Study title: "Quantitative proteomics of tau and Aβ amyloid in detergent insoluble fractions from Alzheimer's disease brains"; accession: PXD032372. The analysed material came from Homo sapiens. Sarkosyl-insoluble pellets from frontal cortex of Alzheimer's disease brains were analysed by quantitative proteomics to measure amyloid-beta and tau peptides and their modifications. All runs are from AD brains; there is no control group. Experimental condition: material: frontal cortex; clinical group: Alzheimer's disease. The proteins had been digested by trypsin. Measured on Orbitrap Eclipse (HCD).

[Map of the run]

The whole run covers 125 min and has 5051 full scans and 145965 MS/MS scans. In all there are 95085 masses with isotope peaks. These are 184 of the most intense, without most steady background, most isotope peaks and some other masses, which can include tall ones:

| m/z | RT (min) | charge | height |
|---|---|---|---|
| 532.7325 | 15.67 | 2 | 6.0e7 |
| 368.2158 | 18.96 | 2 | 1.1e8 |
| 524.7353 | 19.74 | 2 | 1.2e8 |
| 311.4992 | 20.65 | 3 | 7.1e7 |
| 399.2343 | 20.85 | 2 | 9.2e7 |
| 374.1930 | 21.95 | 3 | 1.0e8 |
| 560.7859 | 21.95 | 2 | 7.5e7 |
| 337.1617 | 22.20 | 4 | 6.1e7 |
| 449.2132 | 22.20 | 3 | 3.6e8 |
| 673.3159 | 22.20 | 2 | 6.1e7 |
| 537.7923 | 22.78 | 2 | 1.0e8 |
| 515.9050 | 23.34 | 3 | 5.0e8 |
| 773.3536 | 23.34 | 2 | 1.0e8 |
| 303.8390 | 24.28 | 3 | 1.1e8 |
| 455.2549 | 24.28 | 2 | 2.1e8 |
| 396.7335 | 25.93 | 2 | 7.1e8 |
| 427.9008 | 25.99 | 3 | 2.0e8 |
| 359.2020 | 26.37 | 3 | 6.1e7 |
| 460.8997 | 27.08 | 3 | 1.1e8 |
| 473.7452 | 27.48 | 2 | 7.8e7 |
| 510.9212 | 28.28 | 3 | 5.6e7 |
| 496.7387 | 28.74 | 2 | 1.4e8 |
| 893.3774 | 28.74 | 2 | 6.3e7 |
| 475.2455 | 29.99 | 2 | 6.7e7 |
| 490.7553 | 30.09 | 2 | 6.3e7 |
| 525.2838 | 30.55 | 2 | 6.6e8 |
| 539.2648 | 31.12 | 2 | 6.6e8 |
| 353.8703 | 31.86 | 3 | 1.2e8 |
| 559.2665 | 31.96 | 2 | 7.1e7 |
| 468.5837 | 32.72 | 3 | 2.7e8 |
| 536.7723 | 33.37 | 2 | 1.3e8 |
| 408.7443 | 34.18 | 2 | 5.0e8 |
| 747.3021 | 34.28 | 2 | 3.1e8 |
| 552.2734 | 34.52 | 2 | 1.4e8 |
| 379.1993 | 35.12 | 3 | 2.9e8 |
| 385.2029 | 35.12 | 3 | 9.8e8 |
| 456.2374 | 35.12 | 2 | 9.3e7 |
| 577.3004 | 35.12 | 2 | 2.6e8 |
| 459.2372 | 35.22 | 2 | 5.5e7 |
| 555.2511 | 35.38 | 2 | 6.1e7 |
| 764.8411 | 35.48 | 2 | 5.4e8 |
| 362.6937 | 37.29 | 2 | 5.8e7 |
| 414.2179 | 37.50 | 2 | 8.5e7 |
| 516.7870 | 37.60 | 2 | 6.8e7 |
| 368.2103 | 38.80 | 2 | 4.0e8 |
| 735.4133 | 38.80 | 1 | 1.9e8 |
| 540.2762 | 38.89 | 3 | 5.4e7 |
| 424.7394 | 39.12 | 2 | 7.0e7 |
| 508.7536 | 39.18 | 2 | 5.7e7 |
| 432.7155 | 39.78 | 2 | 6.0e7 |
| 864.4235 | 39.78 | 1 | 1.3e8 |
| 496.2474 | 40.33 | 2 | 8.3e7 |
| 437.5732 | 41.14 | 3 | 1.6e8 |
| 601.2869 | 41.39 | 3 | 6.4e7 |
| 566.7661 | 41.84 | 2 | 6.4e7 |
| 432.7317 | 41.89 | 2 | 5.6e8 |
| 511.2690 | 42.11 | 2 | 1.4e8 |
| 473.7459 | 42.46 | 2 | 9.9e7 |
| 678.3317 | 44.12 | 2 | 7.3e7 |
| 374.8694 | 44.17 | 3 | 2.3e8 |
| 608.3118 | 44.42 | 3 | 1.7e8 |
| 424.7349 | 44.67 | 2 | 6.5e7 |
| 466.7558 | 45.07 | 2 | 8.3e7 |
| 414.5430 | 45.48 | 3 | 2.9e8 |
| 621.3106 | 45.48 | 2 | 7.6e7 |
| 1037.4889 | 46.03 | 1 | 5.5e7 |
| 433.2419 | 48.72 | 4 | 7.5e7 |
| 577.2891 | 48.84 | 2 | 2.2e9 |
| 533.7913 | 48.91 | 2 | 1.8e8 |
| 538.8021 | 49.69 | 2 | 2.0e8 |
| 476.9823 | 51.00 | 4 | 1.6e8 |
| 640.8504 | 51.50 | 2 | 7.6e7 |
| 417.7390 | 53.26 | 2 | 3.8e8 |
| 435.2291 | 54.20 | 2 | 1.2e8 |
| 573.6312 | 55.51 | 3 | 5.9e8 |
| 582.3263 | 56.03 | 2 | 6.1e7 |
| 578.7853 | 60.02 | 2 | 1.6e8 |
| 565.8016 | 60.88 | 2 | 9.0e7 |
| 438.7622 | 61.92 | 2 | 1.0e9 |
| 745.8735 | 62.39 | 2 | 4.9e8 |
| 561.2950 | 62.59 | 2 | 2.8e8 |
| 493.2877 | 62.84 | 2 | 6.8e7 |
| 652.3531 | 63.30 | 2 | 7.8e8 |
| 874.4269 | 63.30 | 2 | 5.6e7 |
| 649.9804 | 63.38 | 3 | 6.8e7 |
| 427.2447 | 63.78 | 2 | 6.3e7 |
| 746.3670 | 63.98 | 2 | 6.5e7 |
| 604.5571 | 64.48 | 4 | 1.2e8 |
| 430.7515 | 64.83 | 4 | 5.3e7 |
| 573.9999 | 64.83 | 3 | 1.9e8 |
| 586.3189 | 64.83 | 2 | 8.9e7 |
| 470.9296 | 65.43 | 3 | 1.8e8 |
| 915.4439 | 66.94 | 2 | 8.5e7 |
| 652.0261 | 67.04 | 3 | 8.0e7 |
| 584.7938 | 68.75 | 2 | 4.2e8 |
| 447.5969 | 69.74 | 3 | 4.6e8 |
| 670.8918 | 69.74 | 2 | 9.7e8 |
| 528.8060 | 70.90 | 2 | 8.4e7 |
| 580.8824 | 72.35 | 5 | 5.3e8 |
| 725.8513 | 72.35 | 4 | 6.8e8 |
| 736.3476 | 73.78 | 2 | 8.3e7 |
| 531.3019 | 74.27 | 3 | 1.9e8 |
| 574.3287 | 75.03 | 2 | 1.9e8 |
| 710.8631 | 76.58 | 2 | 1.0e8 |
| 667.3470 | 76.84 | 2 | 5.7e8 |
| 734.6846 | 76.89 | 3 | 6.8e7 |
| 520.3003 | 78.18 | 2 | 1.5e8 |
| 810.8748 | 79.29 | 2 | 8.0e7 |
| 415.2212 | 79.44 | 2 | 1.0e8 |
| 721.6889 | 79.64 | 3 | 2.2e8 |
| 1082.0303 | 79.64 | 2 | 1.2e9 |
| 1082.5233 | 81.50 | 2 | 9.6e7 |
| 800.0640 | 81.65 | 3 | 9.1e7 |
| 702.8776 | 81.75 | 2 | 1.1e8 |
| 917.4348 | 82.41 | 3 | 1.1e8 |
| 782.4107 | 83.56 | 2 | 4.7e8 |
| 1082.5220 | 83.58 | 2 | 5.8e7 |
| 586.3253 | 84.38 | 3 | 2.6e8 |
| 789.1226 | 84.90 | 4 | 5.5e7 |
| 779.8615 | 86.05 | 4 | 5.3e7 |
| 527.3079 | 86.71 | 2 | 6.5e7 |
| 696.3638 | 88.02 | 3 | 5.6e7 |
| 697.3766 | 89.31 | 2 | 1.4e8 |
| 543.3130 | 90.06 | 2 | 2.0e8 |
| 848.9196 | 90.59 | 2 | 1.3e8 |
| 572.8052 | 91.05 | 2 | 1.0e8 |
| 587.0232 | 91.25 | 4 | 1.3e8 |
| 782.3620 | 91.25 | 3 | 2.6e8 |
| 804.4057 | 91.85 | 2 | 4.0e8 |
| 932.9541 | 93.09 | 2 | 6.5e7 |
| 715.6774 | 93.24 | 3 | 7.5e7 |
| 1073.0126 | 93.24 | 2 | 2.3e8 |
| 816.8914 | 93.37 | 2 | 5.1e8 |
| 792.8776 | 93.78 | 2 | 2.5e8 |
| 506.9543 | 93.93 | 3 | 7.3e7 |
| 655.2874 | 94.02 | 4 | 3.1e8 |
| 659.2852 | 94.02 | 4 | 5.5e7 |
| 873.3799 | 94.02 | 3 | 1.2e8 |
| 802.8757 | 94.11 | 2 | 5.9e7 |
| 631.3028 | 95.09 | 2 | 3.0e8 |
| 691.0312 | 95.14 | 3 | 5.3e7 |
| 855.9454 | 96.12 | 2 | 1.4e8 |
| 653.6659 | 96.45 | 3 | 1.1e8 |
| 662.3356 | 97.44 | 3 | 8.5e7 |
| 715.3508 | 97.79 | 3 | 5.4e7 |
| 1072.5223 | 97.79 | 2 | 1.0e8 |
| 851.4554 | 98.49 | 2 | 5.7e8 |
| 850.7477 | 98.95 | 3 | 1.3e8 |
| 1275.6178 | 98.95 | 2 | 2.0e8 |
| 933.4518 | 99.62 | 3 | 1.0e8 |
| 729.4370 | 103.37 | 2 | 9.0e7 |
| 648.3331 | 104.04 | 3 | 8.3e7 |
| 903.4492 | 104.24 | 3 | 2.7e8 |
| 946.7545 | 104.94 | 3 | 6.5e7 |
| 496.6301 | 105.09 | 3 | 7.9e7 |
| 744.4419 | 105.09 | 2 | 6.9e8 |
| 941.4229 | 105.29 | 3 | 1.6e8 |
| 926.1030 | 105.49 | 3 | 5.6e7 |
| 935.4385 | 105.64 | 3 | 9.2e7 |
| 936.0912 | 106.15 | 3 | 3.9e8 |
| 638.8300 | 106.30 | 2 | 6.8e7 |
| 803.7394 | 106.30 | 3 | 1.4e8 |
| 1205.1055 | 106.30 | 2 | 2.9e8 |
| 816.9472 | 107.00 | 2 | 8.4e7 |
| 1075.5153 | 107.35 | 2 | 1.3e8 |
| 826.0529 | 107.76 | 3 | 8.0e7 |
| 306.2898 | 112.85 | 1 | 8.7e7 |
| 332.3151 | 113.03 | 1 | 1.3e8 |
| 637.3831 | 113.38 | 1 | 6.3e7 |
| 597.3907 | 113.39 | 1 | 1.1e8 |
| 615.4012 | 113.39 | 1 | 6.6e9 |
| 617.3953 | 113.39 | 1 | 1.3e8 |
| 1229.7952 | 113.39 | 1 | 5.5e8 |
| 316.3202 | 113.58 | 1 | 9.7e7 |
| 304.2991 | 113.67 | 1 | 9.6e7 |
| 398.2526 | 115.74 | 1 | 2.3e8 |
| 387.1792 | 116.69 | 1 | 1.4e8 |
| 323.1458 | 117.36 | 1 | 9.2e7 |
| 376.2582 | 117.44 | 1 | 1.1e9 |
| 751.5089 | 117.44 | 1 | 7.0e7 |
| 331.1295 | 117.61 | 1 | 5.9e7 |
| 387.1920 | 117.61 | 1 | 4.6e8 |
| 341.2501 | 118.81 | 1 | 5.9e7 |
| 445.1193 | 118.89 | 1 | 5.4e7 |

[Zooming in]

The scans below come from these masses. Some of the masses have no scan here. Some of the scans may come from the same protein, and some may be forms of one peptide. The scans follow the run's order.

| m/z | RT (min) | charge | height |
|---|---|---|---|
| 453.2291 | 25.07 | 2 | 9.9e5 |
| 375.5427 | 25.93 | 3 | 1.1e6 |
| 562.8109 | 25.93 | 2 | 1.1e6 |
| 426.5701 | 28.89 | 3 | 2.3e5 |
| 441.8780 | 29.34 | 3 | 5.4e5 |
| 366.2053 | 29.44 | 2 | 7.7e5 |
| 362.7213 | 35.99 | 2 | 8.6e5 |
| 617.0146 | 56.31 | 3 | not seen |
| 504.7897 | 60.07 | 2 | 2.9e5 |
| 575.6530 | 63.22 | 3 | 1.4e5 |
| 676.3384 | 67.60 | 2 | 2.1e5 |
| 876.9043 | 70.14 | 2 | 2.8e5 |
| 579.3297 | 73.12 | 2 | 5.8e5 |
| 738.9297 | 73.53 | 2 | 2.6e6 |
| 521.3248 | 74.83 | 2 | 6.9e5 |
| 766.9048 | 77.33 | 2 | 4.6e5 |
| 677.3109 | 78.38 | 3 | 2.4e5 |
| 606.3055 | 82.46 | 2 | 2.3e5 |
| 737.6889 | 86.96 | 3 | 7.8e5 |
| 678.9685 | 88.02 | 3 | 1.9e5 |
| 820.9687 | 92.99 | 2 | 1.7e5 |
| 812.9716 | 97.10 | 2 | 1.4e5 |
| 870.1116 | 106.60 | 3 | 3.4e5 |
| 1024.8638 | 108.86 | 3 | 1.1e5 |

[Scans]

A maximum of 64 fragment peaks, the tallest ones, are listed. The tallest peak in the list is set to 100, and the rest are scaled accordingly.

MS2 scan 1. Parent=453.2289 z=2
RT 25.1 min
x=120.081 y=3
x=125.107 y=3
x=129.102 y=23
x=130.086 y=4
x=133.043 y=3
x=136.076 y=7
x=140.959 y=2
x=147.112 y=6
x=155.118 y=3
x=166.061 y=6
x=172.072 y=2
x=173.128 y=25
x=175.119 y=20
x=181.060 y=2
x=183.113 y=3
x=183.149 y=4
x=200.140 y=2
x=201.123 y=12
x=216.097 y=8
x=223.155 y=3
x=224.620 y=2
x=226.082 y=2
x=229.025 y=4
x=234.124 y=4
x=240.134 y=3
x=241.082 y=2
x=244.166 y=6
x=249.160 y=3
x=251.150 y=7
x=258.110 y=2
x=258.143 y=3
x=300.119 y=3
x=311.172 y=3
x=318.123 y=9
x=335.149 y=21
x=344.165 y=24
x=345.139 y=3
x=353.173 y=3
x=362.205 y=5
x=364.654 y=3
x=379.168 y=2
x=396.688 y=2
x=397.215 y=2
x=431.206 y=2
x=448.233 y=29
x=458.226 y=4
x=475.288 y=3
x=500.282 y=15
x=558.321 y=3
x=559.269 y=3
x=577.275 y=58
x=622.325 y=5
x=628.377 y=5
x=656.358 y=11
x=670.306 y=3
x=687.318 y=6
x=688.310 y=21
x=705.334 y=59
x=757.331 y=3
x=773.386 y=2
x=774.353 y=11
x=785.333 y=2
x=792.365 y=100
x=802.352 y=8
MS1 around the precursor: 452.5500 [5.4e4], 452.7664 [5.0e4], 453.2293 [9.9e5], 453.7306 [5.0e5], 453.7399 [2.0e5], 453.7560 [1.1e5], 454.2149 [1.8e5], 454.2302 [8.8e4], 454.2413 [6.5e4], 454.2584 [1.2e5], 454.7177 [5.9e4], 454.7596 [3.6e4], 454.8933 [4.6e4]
Peak labels: [(133.043, "imm C(cam)"), (173.128, "a2"), (175.119, "y1"), (183.113, "b2-H2O"), (201.123, "b2"), (216.097, "internal SQ"), (258.110, "internal QE"), (311.172, "b3-H2O"), (318.123, "y2-NH3"), (335.149, "y2"), (344.165, "y5-H2O^2"), (345.139, "internal SQE"), (353.173, "y5^2"), (396.688, "y6^2"), (431.206, "y3-NH3"), (448.233, "y3"), (458.226, "b4"), (559.269, "y4-H2O"), (577.275, "y4"), (687.318, "y5-H2O"), (688.310, "y5-NH3"), (705.334, "y5"), (774.353, "y6-H2O"), (792.365, "y6")]
Best match: LSQEIC[Carbamidomethyl]R - 99%
Source protein: Malonate--CoA ligase ACSF3, mitochondrial (ACSF3, Q4G176)

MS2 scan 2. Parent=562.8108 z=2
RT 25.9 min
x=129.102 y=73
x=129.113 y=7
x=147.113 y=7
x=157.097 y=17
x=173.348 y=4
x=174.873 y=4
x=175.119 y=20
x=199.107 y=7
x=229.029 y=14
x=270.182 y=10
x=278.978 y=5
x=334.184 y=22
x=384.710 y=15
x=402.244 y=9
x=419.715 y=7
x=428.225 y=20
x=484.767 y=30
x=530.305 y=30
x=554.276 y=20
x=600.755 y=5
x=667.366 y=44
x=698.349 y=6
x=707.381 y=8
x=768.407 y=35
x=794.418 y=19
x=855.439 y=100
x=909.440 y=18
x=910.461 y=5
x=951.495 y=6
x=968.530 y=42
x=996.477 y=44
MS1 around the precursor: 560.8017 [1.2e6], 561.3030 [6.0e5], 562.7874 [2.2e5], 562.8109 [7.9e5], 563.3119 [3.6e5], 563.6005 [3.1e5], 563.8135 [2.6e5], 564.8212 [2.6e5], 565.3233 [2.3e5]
Peak labels: [(129.102, "a2"), (129.113, "imm R"), (157.097, "b2"), (175.119, "y1"), (270.182, "b3"), (334.184, "y5^2"), (384.710, "y6^2"), (402.244, "y3"), (419.715, "y7-NH3^2"), (428.225, "y7^2"), (484.767, "y8^2"), (530.305, "y4"), (667.366, "y5"), (768.407, "y6"), (855.439, "y7"), (951.495, "y8-NH3"), (968.530, "y8")]
Best match: GVLSTHQNIR - 99%
Source protein: Malonate--CoA ligase ACSF3, mitochondrial (ACSF3, Q4G176)

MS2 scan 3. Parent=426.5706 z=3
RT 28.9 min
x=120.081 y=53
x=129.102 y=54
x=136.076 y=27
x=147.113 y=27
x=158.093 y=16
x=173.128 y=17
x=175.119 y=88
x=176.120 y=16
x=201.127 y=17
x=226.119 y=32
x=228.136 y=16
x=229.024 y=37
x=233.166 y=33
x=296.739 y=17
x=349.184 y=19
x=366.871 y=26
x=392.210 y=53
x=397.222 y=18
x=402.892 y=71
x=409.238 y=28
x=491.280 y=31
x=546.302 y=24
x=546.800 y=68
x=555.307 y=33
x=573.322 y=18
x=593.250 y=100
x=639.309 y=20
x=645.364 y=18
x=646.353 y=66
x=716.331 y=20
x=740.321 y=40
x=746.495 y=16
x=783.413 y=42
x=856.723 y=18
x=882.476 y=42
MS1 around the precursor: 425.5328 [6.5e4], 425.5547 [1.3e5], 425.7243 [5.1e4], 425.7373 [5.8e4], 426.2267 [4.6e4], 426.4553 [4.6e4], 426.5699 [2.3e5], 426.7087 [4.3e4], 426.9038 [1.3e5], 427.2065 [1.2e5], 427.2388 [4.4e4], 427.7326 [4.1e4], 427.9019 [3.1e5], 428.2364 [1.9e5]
Peak labels: [(158.093, "y1-NH3"), (175.119, "y1"), (176.120, "y1 isotope"), (392.210, "y7^2"), (402.892, "y11^3"), (491.280, "y9^2"), (546.302, "y10-H2O^2"), (546.800, "y10-NH3^2"), (555.307, "y10^2"), (646.353, "y6"), (783.413, "y7"), (882.476, "y8")]
Best match: APQVVHGEATIR - 99%
Source protein: Leucine-rich repeat serine/threonine-protein kinase 1 (LRRK1, Q38SD2)

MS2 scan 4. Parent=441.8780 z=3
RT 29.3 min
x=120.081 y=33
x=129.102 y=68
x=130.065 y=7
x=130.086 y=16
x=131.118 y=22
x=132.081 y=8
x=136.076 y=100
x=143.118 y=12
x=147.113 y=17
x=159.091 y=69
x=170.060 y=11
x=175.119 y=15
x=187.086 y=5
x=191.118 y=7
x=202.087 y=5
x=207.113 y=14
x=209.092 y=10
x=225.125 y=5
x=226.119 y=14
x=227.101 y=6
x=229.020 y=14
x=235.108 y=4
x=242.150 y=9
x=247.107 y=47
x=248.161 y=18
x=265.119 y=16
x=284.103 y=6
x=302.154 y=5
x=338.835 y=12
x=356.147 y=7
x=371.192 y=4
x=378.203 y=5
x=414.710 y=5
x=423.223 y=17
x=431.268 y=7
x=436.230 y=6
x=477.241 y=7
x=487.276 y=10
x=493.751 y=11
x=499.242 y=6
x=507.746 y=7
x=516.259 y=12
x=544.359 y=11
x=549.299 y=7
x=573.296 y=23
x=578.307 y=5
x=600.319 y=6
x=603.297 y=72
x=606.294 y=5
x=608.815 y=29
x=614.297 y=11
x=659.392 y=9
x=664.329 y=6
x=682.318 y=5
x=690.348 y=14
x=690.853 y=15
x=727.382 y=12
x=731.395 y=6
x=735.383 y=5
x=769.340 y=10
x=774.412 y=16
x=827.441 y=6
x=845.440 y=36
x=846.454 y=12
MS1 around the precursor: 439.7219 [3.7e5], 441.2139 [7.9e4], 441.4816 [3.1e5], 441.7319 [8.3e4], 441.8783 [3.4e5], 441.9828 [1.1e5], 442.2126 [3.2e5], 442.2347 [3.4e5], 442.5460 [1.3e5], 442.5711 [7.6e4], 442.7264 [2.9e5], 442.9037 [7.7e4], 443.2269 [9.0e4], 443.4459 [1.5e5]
Peak labels: [(129.102, "y1-H2O"), (130.086, "y1-NH3"), (136.076, "imm Y"), (147.113, "y1"), (159.091, "imm W"), (209.092, "internal PE-H2O"), (227.101, "internal PE"), (248.161, "y2"), (265.119, "a2"), (302.154, "y5^2"), (356.147, "internal PEE"), (414.710, "y7-NH3^2"), (423.223, "y7^2"), (507.746, "y8-NH3^2"), (516.259, "y8^2"), (603.297, "y5"), (731.395, "y6"), (845.440, "y7")]
Best match: EYWNKPEETK - 99%
Source protein: Malonate--CoA ligase ACSF3, mitochondrial (ACSF3, Q4G176)

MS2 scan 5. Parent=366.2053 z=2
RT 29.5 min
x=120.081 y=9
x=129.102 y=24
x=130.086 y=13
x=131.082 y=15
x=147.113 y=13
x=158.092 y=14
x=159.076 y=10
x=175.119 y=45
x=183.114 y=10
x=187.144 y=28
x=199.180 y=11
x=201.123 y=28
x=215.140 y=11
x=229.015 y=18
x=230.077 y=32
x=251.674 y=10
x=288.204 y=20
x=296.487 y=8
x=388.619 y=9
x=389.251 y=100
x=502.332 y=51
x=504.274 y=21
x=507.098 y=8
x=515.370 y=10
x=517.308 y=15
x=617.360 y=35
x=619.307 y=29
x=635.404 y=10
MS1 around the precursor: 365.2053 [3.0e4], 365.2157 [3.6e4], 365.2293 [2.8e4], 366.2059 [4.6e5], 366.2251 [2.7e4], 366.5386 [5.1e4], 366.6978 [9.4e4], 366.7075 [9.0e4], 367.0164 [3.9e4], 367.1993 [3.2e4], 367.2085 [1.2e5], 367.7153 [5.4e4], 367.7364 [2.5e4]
Peak labels: [(158.092, "y1-NH3"), (175.119, "y1"), (187.144, "internal IT-CO"), (215.140, "internal IT"), (230.077, "b3"), (251.674, "y4^2"), (288.204, "y2"), (389.251, "y3"), (502.332, "y4"), (617.360, "y5")]
Best match: GGDITLR - 99%
Source protein: Protein NDRG2 (NDRG2, Q9UN36)

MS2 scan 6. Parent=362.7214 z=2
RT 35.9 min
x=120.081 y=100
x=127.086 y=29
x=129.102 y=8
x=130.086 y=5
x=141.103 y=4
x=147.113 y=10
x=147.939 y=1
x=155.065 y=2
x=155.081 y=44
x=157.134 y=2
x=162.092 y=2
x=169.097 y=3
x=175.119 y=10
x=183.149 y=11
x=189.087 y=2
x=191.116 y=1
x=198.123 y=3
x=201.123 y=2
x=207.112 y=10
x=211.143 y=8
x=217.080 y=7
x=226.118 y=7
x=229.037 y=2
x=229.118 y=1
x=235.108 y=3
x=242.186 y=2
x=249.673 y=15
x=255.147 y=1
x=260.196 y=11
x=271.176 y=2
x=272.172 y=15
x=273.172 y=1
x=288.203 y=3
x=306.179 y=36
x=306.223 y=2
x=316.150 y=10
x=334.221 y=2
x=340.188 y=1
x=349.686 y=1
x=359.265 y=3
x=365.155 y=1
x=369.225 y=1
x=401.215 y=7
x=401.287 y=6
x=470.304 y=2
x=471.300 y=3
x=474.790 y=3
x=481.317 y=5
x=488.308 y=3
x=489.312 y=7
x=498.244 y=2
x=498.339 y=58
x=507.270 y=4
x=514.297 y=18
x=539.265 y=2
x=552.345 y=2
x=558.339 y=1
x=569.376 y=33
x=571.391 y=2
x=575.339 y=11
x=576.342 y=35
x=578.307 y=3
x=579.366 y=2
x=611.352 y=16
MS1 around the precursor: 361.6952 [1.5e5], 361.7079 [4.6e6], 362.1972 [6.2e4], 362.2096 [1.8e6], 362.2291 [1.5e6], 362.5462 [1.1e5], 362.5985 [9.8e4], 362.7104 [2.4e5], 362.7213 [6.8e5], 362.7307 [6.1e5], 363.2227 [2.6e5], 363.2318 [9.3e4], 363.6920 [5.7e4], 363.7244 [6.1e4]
Peak labels: -
Best match: unknown

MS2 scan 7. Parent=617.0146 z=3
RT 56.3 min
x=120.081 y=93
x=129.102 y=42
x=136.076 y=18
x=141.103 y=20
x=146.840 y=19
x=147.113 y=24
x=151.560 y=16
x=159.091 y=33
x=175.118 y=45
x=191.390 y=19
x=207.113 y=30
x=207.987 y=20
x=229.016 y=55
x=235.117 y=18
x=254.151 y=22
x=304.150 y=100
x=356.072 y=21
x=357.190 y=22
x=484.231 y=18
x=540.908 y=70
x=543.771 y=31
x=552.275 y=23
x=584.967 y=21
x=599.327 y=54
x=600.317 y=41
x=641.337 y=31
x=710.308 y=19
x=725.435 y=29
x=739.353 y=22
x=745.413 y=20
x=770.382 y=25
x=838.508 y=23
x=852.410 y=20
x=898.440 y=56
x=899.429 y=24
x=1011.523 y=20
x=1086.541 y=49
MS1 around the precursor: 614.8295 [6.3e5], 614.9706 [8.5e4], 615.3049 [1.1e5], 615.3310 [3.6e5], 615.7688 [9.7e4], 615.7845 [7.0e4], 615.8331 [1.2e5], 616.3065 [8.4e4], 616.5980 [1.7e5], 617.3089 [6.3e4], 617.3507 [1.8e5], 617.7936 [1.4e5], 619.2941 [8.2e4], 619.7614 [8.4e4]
Peak labels: [(129.102, "y1-H2O"), (147.113, "y1"), (207.113, "b3^2"), (641.337, "b5"), (725.435, "y6"), (770.382, "b6"), (838.508, "y7"), (898.440, "b7"), (1011.523, "b8")]
Best match: RQQLDEQILLLQHSK - 99%
Source protein: Isoform 6 of PALM2-AKAP2 fusion protein (PALM2AKAP2, Q9Y2D5-8) (or a close relative)

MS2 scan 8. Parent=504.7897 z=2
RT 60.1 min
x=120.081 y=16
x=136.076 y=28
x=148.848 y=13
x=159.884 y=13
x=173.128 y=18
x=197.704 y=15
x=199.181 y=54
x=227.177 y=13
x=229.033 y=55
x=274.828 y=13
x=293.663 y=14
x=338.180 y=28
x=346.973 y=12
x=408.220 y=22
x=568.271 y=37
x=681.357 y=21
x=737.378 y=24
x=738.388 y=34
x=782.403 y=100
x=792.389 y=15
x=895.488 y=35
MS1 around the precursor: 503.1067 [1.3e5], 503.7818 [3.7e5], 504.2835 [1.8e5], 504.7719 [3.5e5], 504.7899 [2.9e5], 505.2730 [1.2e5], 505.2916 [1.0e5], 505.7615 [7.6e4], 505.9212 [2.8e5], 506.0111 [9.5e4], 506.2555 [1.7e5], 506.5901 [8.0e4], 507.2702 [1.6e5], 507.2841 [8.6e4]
Peak labels: [(136.076, "imm Y"), (199.181, "a2"), (227.177, "b2"), (338.180, "y2"), (568.271, "y4"), (681.357, "y5"), (782.403, "y6"), (895.488, "y7")]
Best match: ILTLTEYR - 99%
Source protein: AP-4 complex accessory subunit RUSC2 (RUSC2, Q8N2Y8)

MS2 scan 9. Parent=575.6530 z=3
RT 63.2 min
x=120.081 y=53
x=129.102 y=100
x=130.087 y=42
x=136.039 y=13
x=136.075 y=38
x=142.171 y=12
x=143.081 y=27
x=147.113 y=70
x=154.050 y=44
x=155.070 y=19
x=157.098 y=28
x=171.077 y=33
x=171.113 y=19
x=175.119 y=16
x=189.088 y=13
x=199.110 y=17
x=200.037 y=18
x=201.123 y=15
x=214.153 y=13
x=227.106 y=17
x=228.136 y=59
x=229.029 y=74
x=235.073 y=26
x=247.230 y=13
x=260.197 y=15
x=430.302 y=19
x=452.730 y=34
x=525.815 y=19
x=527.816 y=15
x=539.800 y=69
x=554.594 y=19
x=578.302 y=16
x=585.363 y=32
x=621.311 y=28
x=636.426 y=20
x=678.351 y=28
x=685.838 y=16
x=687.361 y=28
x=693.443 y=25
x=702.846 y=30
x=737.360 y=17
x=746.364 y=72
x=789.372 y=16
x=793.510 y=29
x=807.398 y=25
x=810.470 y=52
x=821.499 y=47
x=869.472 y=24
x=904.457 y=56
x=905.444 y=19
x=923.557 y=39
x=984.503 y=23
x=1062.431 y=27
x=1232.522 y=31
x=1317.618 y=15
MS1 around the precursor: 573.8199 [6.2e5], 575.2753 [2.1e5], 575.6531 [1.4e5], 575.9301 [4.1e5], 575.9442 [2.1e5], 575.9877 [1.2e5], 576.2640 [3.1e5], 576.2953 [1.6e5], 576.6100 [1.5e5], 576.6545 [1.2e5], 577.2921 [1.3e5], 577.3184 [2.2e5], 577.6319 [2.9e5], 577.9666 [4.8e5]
Peak labels: [(120.081, "imm F"), (171.113, "b2"), (175.119, "y1"), (452.730, "y7^2"), (636.426, "b6"), (678.351, "y5"), (693.443, "b7"), (793.510, "a8"), (807.398, "y6"), (821.499, "b8"), (904.457, "y7")]
Best match: GIRPVLGQPEEVQFR - 99%
Source protein: Leucine-rich repeat serine/threonine-protein kinase 1 (LRRK1, Q38SD2)

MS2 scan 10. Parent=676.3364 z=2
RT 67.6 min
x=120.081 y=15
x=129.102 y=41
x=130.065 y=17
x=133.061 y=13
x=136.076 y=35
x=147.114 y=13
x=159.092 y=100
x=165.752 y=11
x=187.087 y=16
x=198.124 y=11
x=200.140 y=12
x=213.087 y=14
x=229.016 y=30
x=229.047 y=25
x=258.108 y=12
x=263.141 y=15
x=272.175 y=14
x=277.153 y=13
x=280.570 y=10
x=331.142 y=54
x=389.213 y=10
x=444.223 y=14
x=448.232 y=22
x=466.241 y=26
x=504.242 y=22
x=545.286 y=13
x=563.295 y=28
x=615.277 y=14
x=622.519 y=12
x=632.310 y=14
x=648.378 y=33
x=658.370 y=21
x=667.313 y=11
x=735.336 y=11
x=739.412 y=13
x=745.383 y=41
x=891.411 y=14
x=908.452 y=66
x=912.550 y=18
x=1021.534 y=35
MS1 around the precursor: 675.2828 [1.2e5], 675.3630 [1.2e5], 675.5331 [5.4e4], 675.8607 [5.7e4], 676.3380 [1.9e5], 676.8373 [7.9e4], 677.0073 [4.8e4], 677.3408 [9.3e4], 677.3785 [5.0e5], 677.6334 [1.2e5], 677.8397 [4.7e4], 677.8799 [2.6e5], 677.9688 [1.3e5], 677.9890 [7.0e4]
Peak labels: [(129.102, "y1-H2O"), (136.076, "imm Y"), (147.114, "y1"), (159.092, "imm W"), (277.153, "internal LY"), (331.142, "b3"), (389.213, "y3"), (444.223, "b4"), (504.242, "y4"), (615.277, "y5-NH3"), (632.310, "y5"), (745.383, "y6"), (891.411, "y7-NH3"), (908.452, "y7"), (1021.534, "y8")]
Best match: SGWLYLQDQNK - 99%
Source protein: Synaptotagmin-12 (SYT12, Q8IV01)

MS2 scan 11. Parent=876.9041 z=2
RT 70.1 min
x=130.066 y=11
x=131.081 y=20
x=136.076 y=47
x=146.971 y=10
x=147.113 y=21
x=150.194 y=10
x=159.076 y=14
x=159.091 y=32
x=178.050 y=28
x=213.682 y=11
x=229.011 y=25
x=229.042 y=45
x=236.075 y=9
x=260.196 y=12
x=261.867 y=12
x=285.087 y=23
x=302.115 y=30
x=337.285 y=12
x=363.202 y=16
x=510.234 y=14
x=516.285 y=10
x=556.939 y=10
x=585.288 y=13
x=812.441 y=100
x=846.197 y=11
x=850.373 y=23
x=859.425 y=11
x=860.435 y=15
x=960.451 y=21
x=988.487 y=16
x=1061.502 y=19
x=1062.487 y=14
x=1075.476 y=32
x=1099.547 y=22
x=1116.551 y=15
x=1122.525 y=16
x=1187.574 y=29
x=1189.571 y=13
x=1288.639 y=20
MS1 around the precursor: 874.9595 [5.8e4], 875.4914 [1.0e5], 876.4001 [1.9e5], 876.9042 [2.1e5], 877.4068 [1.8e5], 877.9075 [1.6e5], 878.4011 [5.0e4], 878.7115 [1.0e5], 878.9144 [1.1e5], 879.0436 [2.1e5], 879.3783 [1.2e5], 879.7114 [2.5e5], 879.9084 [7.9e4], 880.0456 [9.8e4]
Peak labels: [(136.076, "imm Y"), (147.113, "y1"), (159.091, "imm W"), (260.196, "y2"), (302.115, "b2"), (585.288, "y10-H2O^2"), (860.435, "y7"), (988.487, "y8"), (1099.547, "y9-NH3"), (1116.551, "y9"), (1187.574, "y10"), (1288.639, "y11")]
Best match: WDYTAQQDQELDIK - 99%
Source protein: Cytoplasmic protein NCK2 (NCK2, O43639)

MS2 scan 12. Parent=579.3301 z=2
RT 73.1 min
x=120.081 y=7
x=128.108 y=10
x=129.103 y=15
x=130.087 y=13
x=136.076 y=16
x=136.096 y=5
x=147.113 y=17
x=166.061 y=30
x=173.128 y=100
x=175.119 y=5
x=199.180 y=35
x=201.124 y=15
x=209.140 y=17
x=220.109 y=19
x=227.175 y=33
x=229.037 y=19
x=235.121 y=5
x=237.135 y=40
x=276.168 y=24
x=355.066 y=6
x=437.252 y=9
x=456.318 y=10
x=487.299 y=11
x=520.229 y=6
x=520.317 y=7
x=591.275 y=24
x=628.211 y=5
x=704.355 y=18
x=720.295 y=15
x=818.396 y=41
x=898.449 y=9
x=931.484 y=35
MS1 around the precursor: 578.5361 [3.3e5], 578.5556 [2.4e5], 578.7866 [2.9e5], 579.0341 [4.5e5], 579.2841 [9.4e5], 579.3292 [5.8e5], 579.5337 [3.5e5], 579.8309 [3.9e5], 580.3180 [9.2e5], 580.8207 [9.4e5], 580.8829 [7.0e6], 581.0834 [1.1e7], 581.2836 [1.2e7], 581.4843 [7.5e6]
Peak labels: [(175.119, "y1"), (199.180, "a2"), (227.175, "b2"), (276.168, "y2"), (520.229, "y4"), (591.275, "y5"), (704.355, "y6"), (818.396, "y7"), (931.484, "y8")]
Best match: LLLNLAEDTR - 99%
Source protein: Kinesin-associated protein 3 (KIFAP3, Q92845)

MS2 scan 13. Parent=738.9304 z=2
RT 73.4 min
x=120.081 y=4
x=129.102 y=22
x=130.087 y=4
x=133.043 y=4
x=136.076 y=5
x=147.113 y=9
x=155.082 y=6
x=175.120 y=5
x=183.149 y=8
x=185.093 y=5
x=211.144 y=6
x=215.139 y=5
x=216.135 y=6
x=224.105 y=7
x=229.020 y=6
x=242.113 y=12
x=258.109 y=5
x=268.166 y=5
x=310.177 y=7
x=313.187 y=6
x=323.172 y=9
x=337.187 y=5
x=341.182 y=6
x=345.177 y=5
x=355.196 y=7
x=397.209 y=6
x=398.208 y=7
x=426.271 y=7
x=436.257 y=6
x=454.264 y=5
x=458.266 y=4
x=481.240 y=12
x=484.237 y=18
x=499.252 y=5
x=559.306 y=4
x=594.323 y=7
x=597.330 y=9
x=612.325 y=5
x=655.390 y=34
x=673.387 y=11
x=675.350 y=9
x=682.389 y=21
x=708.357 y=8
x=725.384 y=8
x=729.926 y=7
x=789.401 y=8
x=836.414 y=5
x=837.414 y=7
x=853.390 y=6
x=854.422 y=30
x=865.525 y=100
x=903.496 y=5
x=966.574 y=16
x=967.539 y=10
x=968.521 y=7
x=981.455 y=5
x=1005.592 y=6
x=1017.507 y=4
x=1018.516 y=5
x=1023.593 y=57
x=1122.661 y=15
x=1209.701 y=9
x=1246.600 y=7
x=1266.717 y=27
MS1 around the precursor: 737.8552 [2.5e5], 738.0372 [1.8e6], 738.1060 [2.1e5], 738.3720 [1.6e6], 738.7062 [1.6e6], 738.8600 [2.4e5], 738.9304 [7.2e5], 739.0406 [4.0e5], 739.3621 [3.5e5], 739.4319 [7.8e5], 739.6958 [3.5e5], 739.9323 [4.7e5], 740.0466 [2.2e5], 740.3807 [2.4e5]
Peak labels: [(155.082, "internal PG"), (175.120, "y1"), (183.149, "a2"), (211.144, "b2"), (224.105, "internal PGS-H2O"), (242.113, "internal PGS"), (268.166, "b3"), (337.187, "b4-H2O"), (341.182, "internal PGSV"), (355.196, "b4"), (426.271, "a5"), (436.257, "b5-H2O"), (454.264, "b5"), (499.252, "internal PGSVGT"), (594.323, "b7-H2O"), (655.390, "y6"), (673.387, "y14-H2O^2"), (682.389, "y14^2"), (729.926, "precursor-H2O^2"), (865.525, "y8"), (966.574, "y9"), (1005.592, "y10-H2O"), (1023.593, "y10"), (1122.661, "y11"), (1209.701, "y12"), (1266.717, "y13")]
Best match: LPGSVGTPLPGVQVR - 99%
Source protein: Malonate--CoA ligase ACSF3, mitochondrial (ACSF3, Q4G176)
Likely co-fragmented peptide: SKELTTEIDNNIEQISSYK/3 at m/z 738.04, with y1 147.113, b2 216.135, y2 310.177, b3 345.177, y3 397.209, y4 484.237, b5 559.306, y6 725.384, b7 789.401, y7 854.422, b9 1017.507

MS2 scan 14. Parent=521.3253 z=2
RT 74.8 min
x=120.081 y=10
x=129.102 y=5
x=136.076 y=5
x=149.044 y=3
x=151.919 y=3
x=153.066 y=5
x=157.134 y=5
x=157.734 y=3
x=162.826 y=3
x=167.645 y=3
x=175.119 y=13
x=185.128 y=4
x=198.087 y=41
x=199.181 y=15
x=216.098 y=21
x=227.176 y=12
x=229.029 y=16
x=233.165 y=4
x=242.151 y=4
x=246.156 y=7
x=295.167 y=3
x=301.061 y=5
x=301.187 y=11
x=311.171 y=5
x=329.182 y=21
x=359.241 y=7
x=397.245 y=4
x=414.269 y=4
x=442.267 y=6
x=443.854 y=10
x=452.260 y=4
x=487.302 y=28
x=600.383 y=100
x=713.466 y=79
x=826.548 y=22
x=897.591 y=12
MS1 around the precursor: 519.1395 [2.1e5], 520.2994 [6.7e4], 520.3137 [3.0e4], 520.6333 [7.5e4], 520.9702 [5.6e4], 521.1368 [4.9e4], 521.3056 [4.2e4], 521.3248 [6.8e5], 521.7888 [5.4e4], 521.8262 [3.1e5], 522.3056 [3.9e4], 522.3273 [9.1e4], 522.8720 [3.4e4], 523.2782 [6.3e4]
Peak labels: [(157.134, "internal AL-CO"), (175.119, "y1"), (185.128, "internal AL"), (198.087, "b3-H2O"), (199.181, "internal LI-CO"), (216.098, "b3"), (227.176, "internal LI"), (242.151, "internal LQ"), (246.156, "y2"), (301.187, "a4"), (311.171, "b4-H2O"), (329.182, "b4"), (359.241, "y3"), (414.269, "a5"), (442.267, "b5"), (487.302, "y4"), (600.383, "y5"), (713.466, "y6"), (826.548, "y7"), (897.591, "y8")]
Best match: GSALILQLAR - 99%
Source protein: Kinesin-associated protein 3 (KIFAP3, Q92845)

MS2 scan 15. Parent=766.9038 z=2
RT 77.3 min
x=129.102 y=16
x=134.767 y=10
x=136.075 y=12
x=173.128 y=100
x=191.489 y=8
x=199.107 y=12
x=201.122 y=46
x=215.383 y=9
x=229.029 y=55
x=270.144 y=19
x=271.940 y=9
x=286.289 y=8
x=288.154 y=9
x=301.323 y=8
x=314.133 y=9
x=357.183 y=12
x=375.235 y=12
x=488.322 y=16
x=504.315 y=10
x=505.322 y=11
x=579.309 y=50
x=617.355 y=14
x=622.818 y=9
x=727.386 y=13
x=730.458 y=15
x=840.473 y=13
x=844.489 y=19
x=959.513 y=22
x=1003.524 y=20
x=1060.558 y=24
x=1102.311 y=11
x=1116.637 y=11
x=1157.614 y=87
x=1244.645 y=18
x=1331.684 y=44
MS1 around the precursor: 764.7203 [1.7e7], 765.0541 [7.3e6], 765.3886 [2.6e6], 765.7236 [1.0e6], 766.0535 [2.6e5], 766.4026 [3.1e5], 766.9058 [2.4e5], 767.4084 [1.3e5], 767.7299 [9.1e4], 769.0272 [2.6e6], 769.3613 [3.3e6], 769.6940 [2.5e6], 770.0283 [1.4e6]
Peak labels: [(136.075, "imm Y"), (173.128, "a2"), (201.122, "b2"), (270.144, "b3-H2O"), (288.154, "b3"), (727.386, "y7"), (840.473, "y8"), (1003.524, "y9"), (1116.637, "y10")]
Best match: SLSELYLGNNPGLR - 90%
Source protein: Leucine-rich repeat serine/threonine-protein kinase 1 (LRRK1, Q38SD2)
Likely co-fragmented peptide: SLSSPTDNLELSLR/2 at m/z 766.40, with y3 375.235, y4 488.322, y7 844.489, y8 959.513, y9 1060.558, y10 1157.614, y11 1244.645, y12 1331.684

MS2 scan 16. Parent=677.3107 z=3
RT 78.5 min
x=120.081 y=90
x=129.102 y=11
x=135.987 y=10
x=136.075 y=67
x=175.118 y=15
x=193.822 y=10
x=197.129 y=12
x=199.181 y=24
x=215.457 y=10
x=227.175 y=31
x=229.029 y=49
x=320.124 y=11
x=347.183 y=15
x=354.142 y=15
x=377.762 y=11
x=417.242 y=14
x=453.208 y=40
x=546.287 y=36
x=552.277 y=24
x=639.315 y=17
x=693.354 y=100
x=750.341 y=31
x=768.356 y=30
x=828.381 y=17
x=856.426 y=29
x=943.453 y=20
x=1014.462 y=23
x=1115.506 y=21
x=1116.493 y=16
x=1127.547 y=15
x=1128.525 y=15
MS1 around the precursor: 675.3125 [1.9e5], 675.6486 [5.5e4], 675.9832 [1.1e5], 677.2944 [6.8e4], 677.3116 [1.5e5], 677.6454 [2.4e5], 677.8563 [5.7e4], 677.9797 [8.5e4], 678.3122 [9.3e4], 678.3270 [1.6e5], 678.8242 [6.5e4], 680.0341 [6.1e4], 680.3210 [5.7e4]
Peak labels: [(120.081, "imm F"), (136.075, "imm Y"), (175.118, "y1"), (320.124, "internal FGD"), (347.183, "y5^2"), (354.142, "b3"), (417.242, "y3"), (453.208, "b4"), (546.287, "y4"), (552.277, "b5"), (639.315, "b6"), (693.354, "y5"), (750.341, "b7-H2O"), (768.356, "b7"), (856.426, "y6"), (943.453, "y7"), (1115.506, "y9")]
Best match: SEHVVSEFGDSYFEELR - 99%
Source protein: Rho guanine nucleotide exchange factor 25 (ARHGEF25, Q86VW2)

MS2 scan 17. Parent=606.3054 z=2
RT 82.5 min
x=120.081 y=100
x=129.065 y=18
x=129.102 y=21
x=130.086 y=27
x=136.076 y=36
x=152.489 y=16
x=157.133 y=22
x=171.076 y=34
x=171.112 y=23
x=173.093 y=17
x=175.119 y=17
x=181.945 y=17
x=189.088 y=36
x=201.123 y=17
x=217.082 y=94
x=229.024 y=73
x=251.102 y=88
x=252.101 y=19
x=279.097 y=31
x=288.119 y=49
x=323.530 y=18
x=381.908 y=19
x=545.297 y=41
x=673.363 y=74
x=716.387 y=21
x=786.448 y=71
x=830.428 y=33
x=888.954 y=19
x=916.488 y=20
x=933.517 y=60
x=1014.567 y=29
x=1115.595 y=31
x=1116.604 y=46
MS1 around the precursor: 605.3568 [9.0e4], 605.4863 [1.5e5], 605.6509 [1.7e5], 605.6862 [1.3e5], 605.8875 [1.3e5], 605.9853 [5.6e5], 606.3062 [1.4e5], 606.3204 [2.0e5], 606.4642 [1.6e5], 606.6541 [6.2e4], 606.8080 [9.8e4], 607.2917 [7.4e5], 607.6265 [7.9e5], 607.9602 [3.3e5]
Peak labels: [(120.081, "imm F"), (136.076, "imm Y"), (175.119, "y1"), (251.102, "a2"), (279.097, "b2"), (673.363, "y5"), (786.448, "y6"), (916.488, "y7-NH3"), (933.517, "y7")]
Best match: DYFLQELQR - 99%
Source protein: Rho guanine nucleotide exchange factor 25 (ARHGEF25, Q86VW2)
Likely co-fragmented peptide: TDAVEALTALNHYQIR/3 at m/z 605.65, with b2 217.082, b3 288.119, y5 716.387, y6 830.428, y9 1115.595

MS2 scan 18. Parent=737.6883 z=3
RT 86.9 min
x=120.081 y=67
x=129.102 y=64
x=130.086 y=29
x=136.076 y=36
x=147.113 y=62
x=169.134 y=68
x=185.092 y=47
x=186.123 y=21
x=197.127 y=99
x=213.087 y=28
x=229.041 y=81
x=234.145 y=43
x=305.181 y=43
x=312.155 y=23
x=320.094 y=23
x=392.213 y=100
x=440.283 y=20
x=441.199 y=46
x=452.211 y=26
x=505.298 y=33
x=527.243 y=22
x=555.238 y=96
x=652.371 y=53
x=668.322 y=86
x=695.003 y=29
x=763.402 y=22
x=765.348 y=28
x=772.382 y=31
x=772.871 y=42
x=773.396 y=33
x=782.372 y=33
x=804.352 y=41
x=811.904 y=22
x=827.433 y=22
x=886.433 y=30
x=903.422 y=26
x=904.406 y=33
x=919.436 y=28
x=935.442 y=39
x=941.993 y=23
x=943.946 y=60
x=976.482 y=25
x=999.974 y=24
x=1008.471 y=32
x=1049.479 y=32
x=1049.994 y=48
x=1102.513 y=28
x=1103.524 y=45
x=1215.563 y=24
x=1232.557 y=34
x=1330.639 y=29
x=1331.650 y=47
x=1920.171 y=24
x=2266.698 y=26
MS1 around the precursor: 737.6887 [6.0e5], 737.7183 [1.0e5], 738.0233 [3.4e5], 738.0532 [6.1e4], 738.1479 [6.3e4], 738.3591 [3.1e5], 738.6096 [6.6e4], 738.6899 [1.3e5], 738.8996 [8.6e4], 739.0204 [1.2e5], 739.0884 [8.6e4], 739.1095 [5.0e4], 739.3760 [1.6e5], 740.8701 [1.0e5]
Peak labels: -
Best match: not identified

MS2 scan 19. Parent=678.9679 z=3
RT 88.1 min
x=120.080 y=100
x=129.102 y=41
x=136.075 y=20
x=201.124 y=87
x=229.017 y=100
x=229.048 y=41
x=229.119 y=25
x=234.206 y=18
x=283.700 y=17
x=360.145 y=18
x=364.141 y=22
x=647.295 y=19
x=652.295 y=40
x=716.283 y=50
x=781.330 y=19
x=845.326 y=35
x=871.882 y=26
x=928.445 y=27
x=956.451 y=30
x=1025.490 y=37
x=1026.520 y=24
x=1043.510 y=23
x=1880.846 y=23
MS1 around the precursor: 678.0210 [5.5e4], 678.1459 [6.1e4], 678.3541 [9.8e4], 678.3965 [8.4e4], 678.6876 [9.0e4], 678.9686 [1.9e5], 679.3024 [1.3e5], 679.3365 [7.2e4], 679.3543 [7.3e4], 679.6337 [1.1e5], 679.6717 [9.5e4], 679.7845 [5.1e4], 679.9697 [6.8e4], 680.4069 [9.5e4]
Peak labels: [(120.080, "imm F"), (201.124, "a2"), (229.119, "b2"), (716.283, "y5"), (781.330, "y6-CH4SO"), (845.326, "y6"), (956.451, "b8"), (1025.490, "b9-H2O"), (1043.510, "b9")]
Best match: DLLEREEASFESC[Carbamidomethyl]FM[Oxidation]R - 90%
Source protein: Synaptotagmin-12 (SYT12, Q8IV01)

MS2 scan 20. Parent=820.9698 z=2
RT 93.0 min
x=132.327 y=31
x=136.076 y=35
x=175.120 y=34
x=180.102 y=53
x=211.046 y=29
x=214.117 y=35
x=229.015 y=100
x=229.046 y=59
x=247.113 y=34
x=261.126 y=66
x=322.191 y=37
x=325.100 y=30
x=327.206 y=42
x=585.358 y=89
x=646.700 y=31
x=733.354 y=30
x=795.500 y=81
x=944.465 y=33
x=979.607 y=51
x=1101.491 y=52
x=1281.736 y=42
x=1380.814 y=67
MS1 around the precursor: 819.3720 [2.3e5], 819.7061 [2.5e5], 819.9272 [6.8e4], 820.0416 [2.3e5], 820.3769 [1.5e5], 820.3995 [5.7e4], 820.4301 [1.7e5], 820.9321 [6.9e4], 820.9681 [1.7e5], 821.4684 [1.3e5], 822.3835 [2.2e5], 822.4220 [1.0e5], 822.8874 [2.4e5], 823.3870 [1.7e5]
Peak labels: [(247.113, "internal M[Oxidation]V"), (261.126, "b2"), (585.358, "y5"), (733.354, "b8"), (795.500, "y7"), (979.607, "y9"), (1281.736, "y13"), (1380.814, "y14")]
Best match: LM[Oxidation]VSGSAALPLPVLEK - 90%
Source protein: Malonate--CoA ligase ACSF3, mitochondrial (ACSF3, Q4G176)

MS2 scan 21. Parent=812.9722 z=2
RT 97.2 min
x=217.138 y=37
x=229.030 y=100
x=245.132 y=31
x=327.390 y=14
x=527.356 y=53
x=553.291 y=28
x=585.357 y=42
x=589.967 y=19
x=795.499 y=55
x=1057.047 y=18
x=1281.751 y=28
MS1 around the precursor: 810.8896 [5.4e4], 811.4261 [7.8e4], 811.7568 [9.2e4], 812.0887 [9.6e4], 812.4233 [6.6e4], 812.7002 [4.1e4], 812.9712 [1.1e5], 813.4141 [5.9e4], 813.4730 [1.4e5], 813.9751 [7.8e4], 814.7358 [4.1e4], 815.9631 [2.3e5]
Against scan 20, the neutral mass is about 16.00 Da lighter. Recurring here: scan 20's y5, y7 and y13. Shifted by that mass: that scan's b2 to 245.132.
Peak labels: [(217.138, "a2"), (245.132, "b2"), (585.357, "y5"), (795.499, "y7"), (1281.751, "y13")]
Best match: LMVSGSAALPLPVLEK - 90%
Source protein: Malonate--CoA ligase ACSF3, mitochondrial (ACSF3, Q4G176)

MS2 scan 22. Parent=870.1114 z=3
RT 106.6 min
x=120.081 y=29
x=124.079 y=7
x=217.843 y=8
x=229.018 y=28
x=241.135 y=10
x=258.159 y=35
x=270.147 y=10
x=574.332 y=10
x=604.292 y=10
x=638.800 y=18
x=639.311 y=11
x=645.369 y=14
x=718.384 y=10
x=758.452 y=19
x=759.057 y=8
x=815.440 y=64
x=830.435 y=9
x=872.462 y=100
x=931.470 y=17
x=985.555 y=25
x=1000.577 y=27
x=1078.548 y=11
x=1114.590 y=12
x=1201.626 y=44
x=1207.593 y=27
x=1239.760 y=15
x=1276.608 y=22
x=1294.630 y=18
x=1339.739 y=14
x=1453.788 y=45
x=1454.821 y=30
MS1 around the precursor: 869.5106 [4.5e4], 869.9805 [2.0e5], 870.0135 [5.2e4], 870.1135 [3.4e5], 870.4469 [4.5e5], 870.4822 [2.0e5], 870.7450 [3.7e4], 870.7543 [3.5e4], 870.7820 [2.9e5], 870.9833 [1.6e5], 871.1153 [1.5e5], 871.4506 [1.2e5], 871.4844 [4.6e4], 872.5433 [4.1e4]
Peak labels: [(120.081, "imm F"), (604.292, "b11^2"), (638.800, "b12-H2O^2"), (639.311, "b12-NH3^2"), (718.384, "y6"), (815.440, "y7"), (830.435, "b8"), (872.462, "y8"), (931.470, "b9"), (985.555, "y9"), (1078.548, "b10"), (1114.590, "y10"), (1201.626, "y11"), (1207.593, "b11"), (1276.608, "b12-H2O"), (1294.630, "b12")]
Best match: KGSLSIEDTFESISELGPLELMGR - 90%
Source protein: Synaptotagmin-12 (SYT12, Q8IV01)

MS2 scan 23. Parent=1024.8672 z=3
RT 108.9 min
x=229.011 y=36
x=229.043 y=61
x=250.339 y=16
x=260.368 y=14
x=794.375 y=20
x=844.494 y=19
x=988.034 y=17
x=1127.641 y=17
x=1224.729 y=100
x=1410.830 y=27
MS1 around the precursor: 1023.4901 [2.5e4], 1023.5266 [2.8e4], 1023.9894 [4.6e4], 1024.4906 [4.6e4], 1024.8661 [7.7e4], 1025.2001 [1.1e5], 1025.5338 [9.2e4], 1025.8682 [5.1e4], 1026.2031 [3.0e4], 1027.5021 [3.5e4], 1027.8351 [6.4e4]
Peak labels: [(794.375, "b7"), (844.494, "y7"), (1224.729, "y11"), (1410.830, "y13")]
Best match: RDDPNPVFNEAM[Oxidation]IFSVPAIVLQDLSLR - 60%
Source protein: Synaptotagmin-12 (SYT12, Q8IV01), if the peptide is right

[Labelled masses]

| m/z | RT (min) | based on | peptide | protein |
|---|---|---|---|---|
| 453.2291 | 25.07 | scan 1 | LSQEIC[Carbamidomethyl]R | ACSF3 |
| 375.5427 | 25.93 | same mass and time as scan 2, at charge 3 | GVLSTHQNIR | ACSF3 |
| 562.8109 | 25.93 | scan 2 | GVLSTHQNIR | ACSF3 |
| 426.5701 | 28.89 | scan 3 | APQVVHGEATIR | LRRK1 |
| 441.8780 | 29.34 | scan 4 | EYWNKPEETK | ACSF3 |
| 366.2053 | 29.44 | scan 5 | GGDITLR | NDRG2 |
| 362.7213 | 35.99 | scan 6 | no label | - |
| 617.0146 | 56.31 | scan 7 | RQQLDEQILLLQHSK | PALM2AKAP2 (or a close relative) |
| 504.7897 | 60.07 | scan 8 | ILTLTEYR | RUSC2 |
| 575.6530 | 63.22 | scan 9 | GIRPVLGQPEEVQFR | LRRK1 |
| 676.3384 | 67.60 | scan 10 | SGWLYLQDQNK | SYT12 |
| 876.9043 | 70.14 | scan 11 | WDYTAQQDQELDIK | NCK2 |
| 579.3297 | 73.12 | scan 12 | LLLNLAEDTR | KIFAP3 |
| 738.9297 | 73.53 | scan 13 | LPGSVGTPLPGVQVR | ACSF3 |
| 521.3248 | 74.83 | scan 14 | GSALILQLAR | KIFAP3 |
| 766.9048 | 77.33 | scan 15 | SLSELYLGNNPGLR | LRRK1 |
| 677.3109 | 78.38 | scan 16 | SEHVVSEFGDSYFEELR | ARHGEF25 |
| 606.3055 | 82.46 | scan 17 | DYFLQELQR | ARHGEF25 |
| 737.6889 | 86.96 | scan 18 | no label | - |
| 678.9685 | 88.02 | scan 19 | DLLEREEASFESC[Carbamidomethyl]FM[Oxidation]R | SYT12 |
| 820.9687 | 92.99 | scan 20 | LM[Oxidation]VSGSAALPLPVLEK | ACSF3 |
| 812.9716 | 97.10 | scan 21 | LMVSGSAALPLPVLEK | ACSF3 |
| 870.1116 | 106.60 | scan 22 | KGSLSIEDTFESISELGPLELMGR | SYT12 |
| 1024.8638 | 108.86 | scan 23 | RDDPNPVFNEAM[Oxidation]IFSVPAIVLQDLSLR (uncertain) | SYT12, if the peptide is right |

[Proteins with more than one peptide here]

- Scans 1, 2, 4, 13, 20 and 21: 5 peptides of Malonate--CoA ligase ACSF3, mitochondrial (ACSF3, Q4G176). These scans cover residues 78-84, 211-220, 327-342, 374-388 and 435-444 of its 576 residues.
- Scans 3, 9 and 15: 3 peptides of Leucine-rich repeat serine/threonine-protein kinase 1 (LRRK1, Q38SD2). These scans cover residues 572-585, 663-674 and 1479-1493 of its 2015 residues.
- Scans 10, 19 and 22: 3 peptides of Synaptotagmin-12 (SYT12, Q8IV01). These scans cover residues 95-118, 178-193 and 269-279 of its 421 residues. Scan 23 may belong here too.
- Scans 12 and 14: 2 peptides of Kinesin-associated protein 3 (KIFAP3, Q92845). These scans cover residues 152-161 and 285-294 of its 792 residues.
- Scans 16 and 17: 2 peptides of Rho guanine nucleotide exchange factor 25 (ARHGEF25, Q86VW2). These scans cover residues 219-227 and 259-275 of its 580 residues.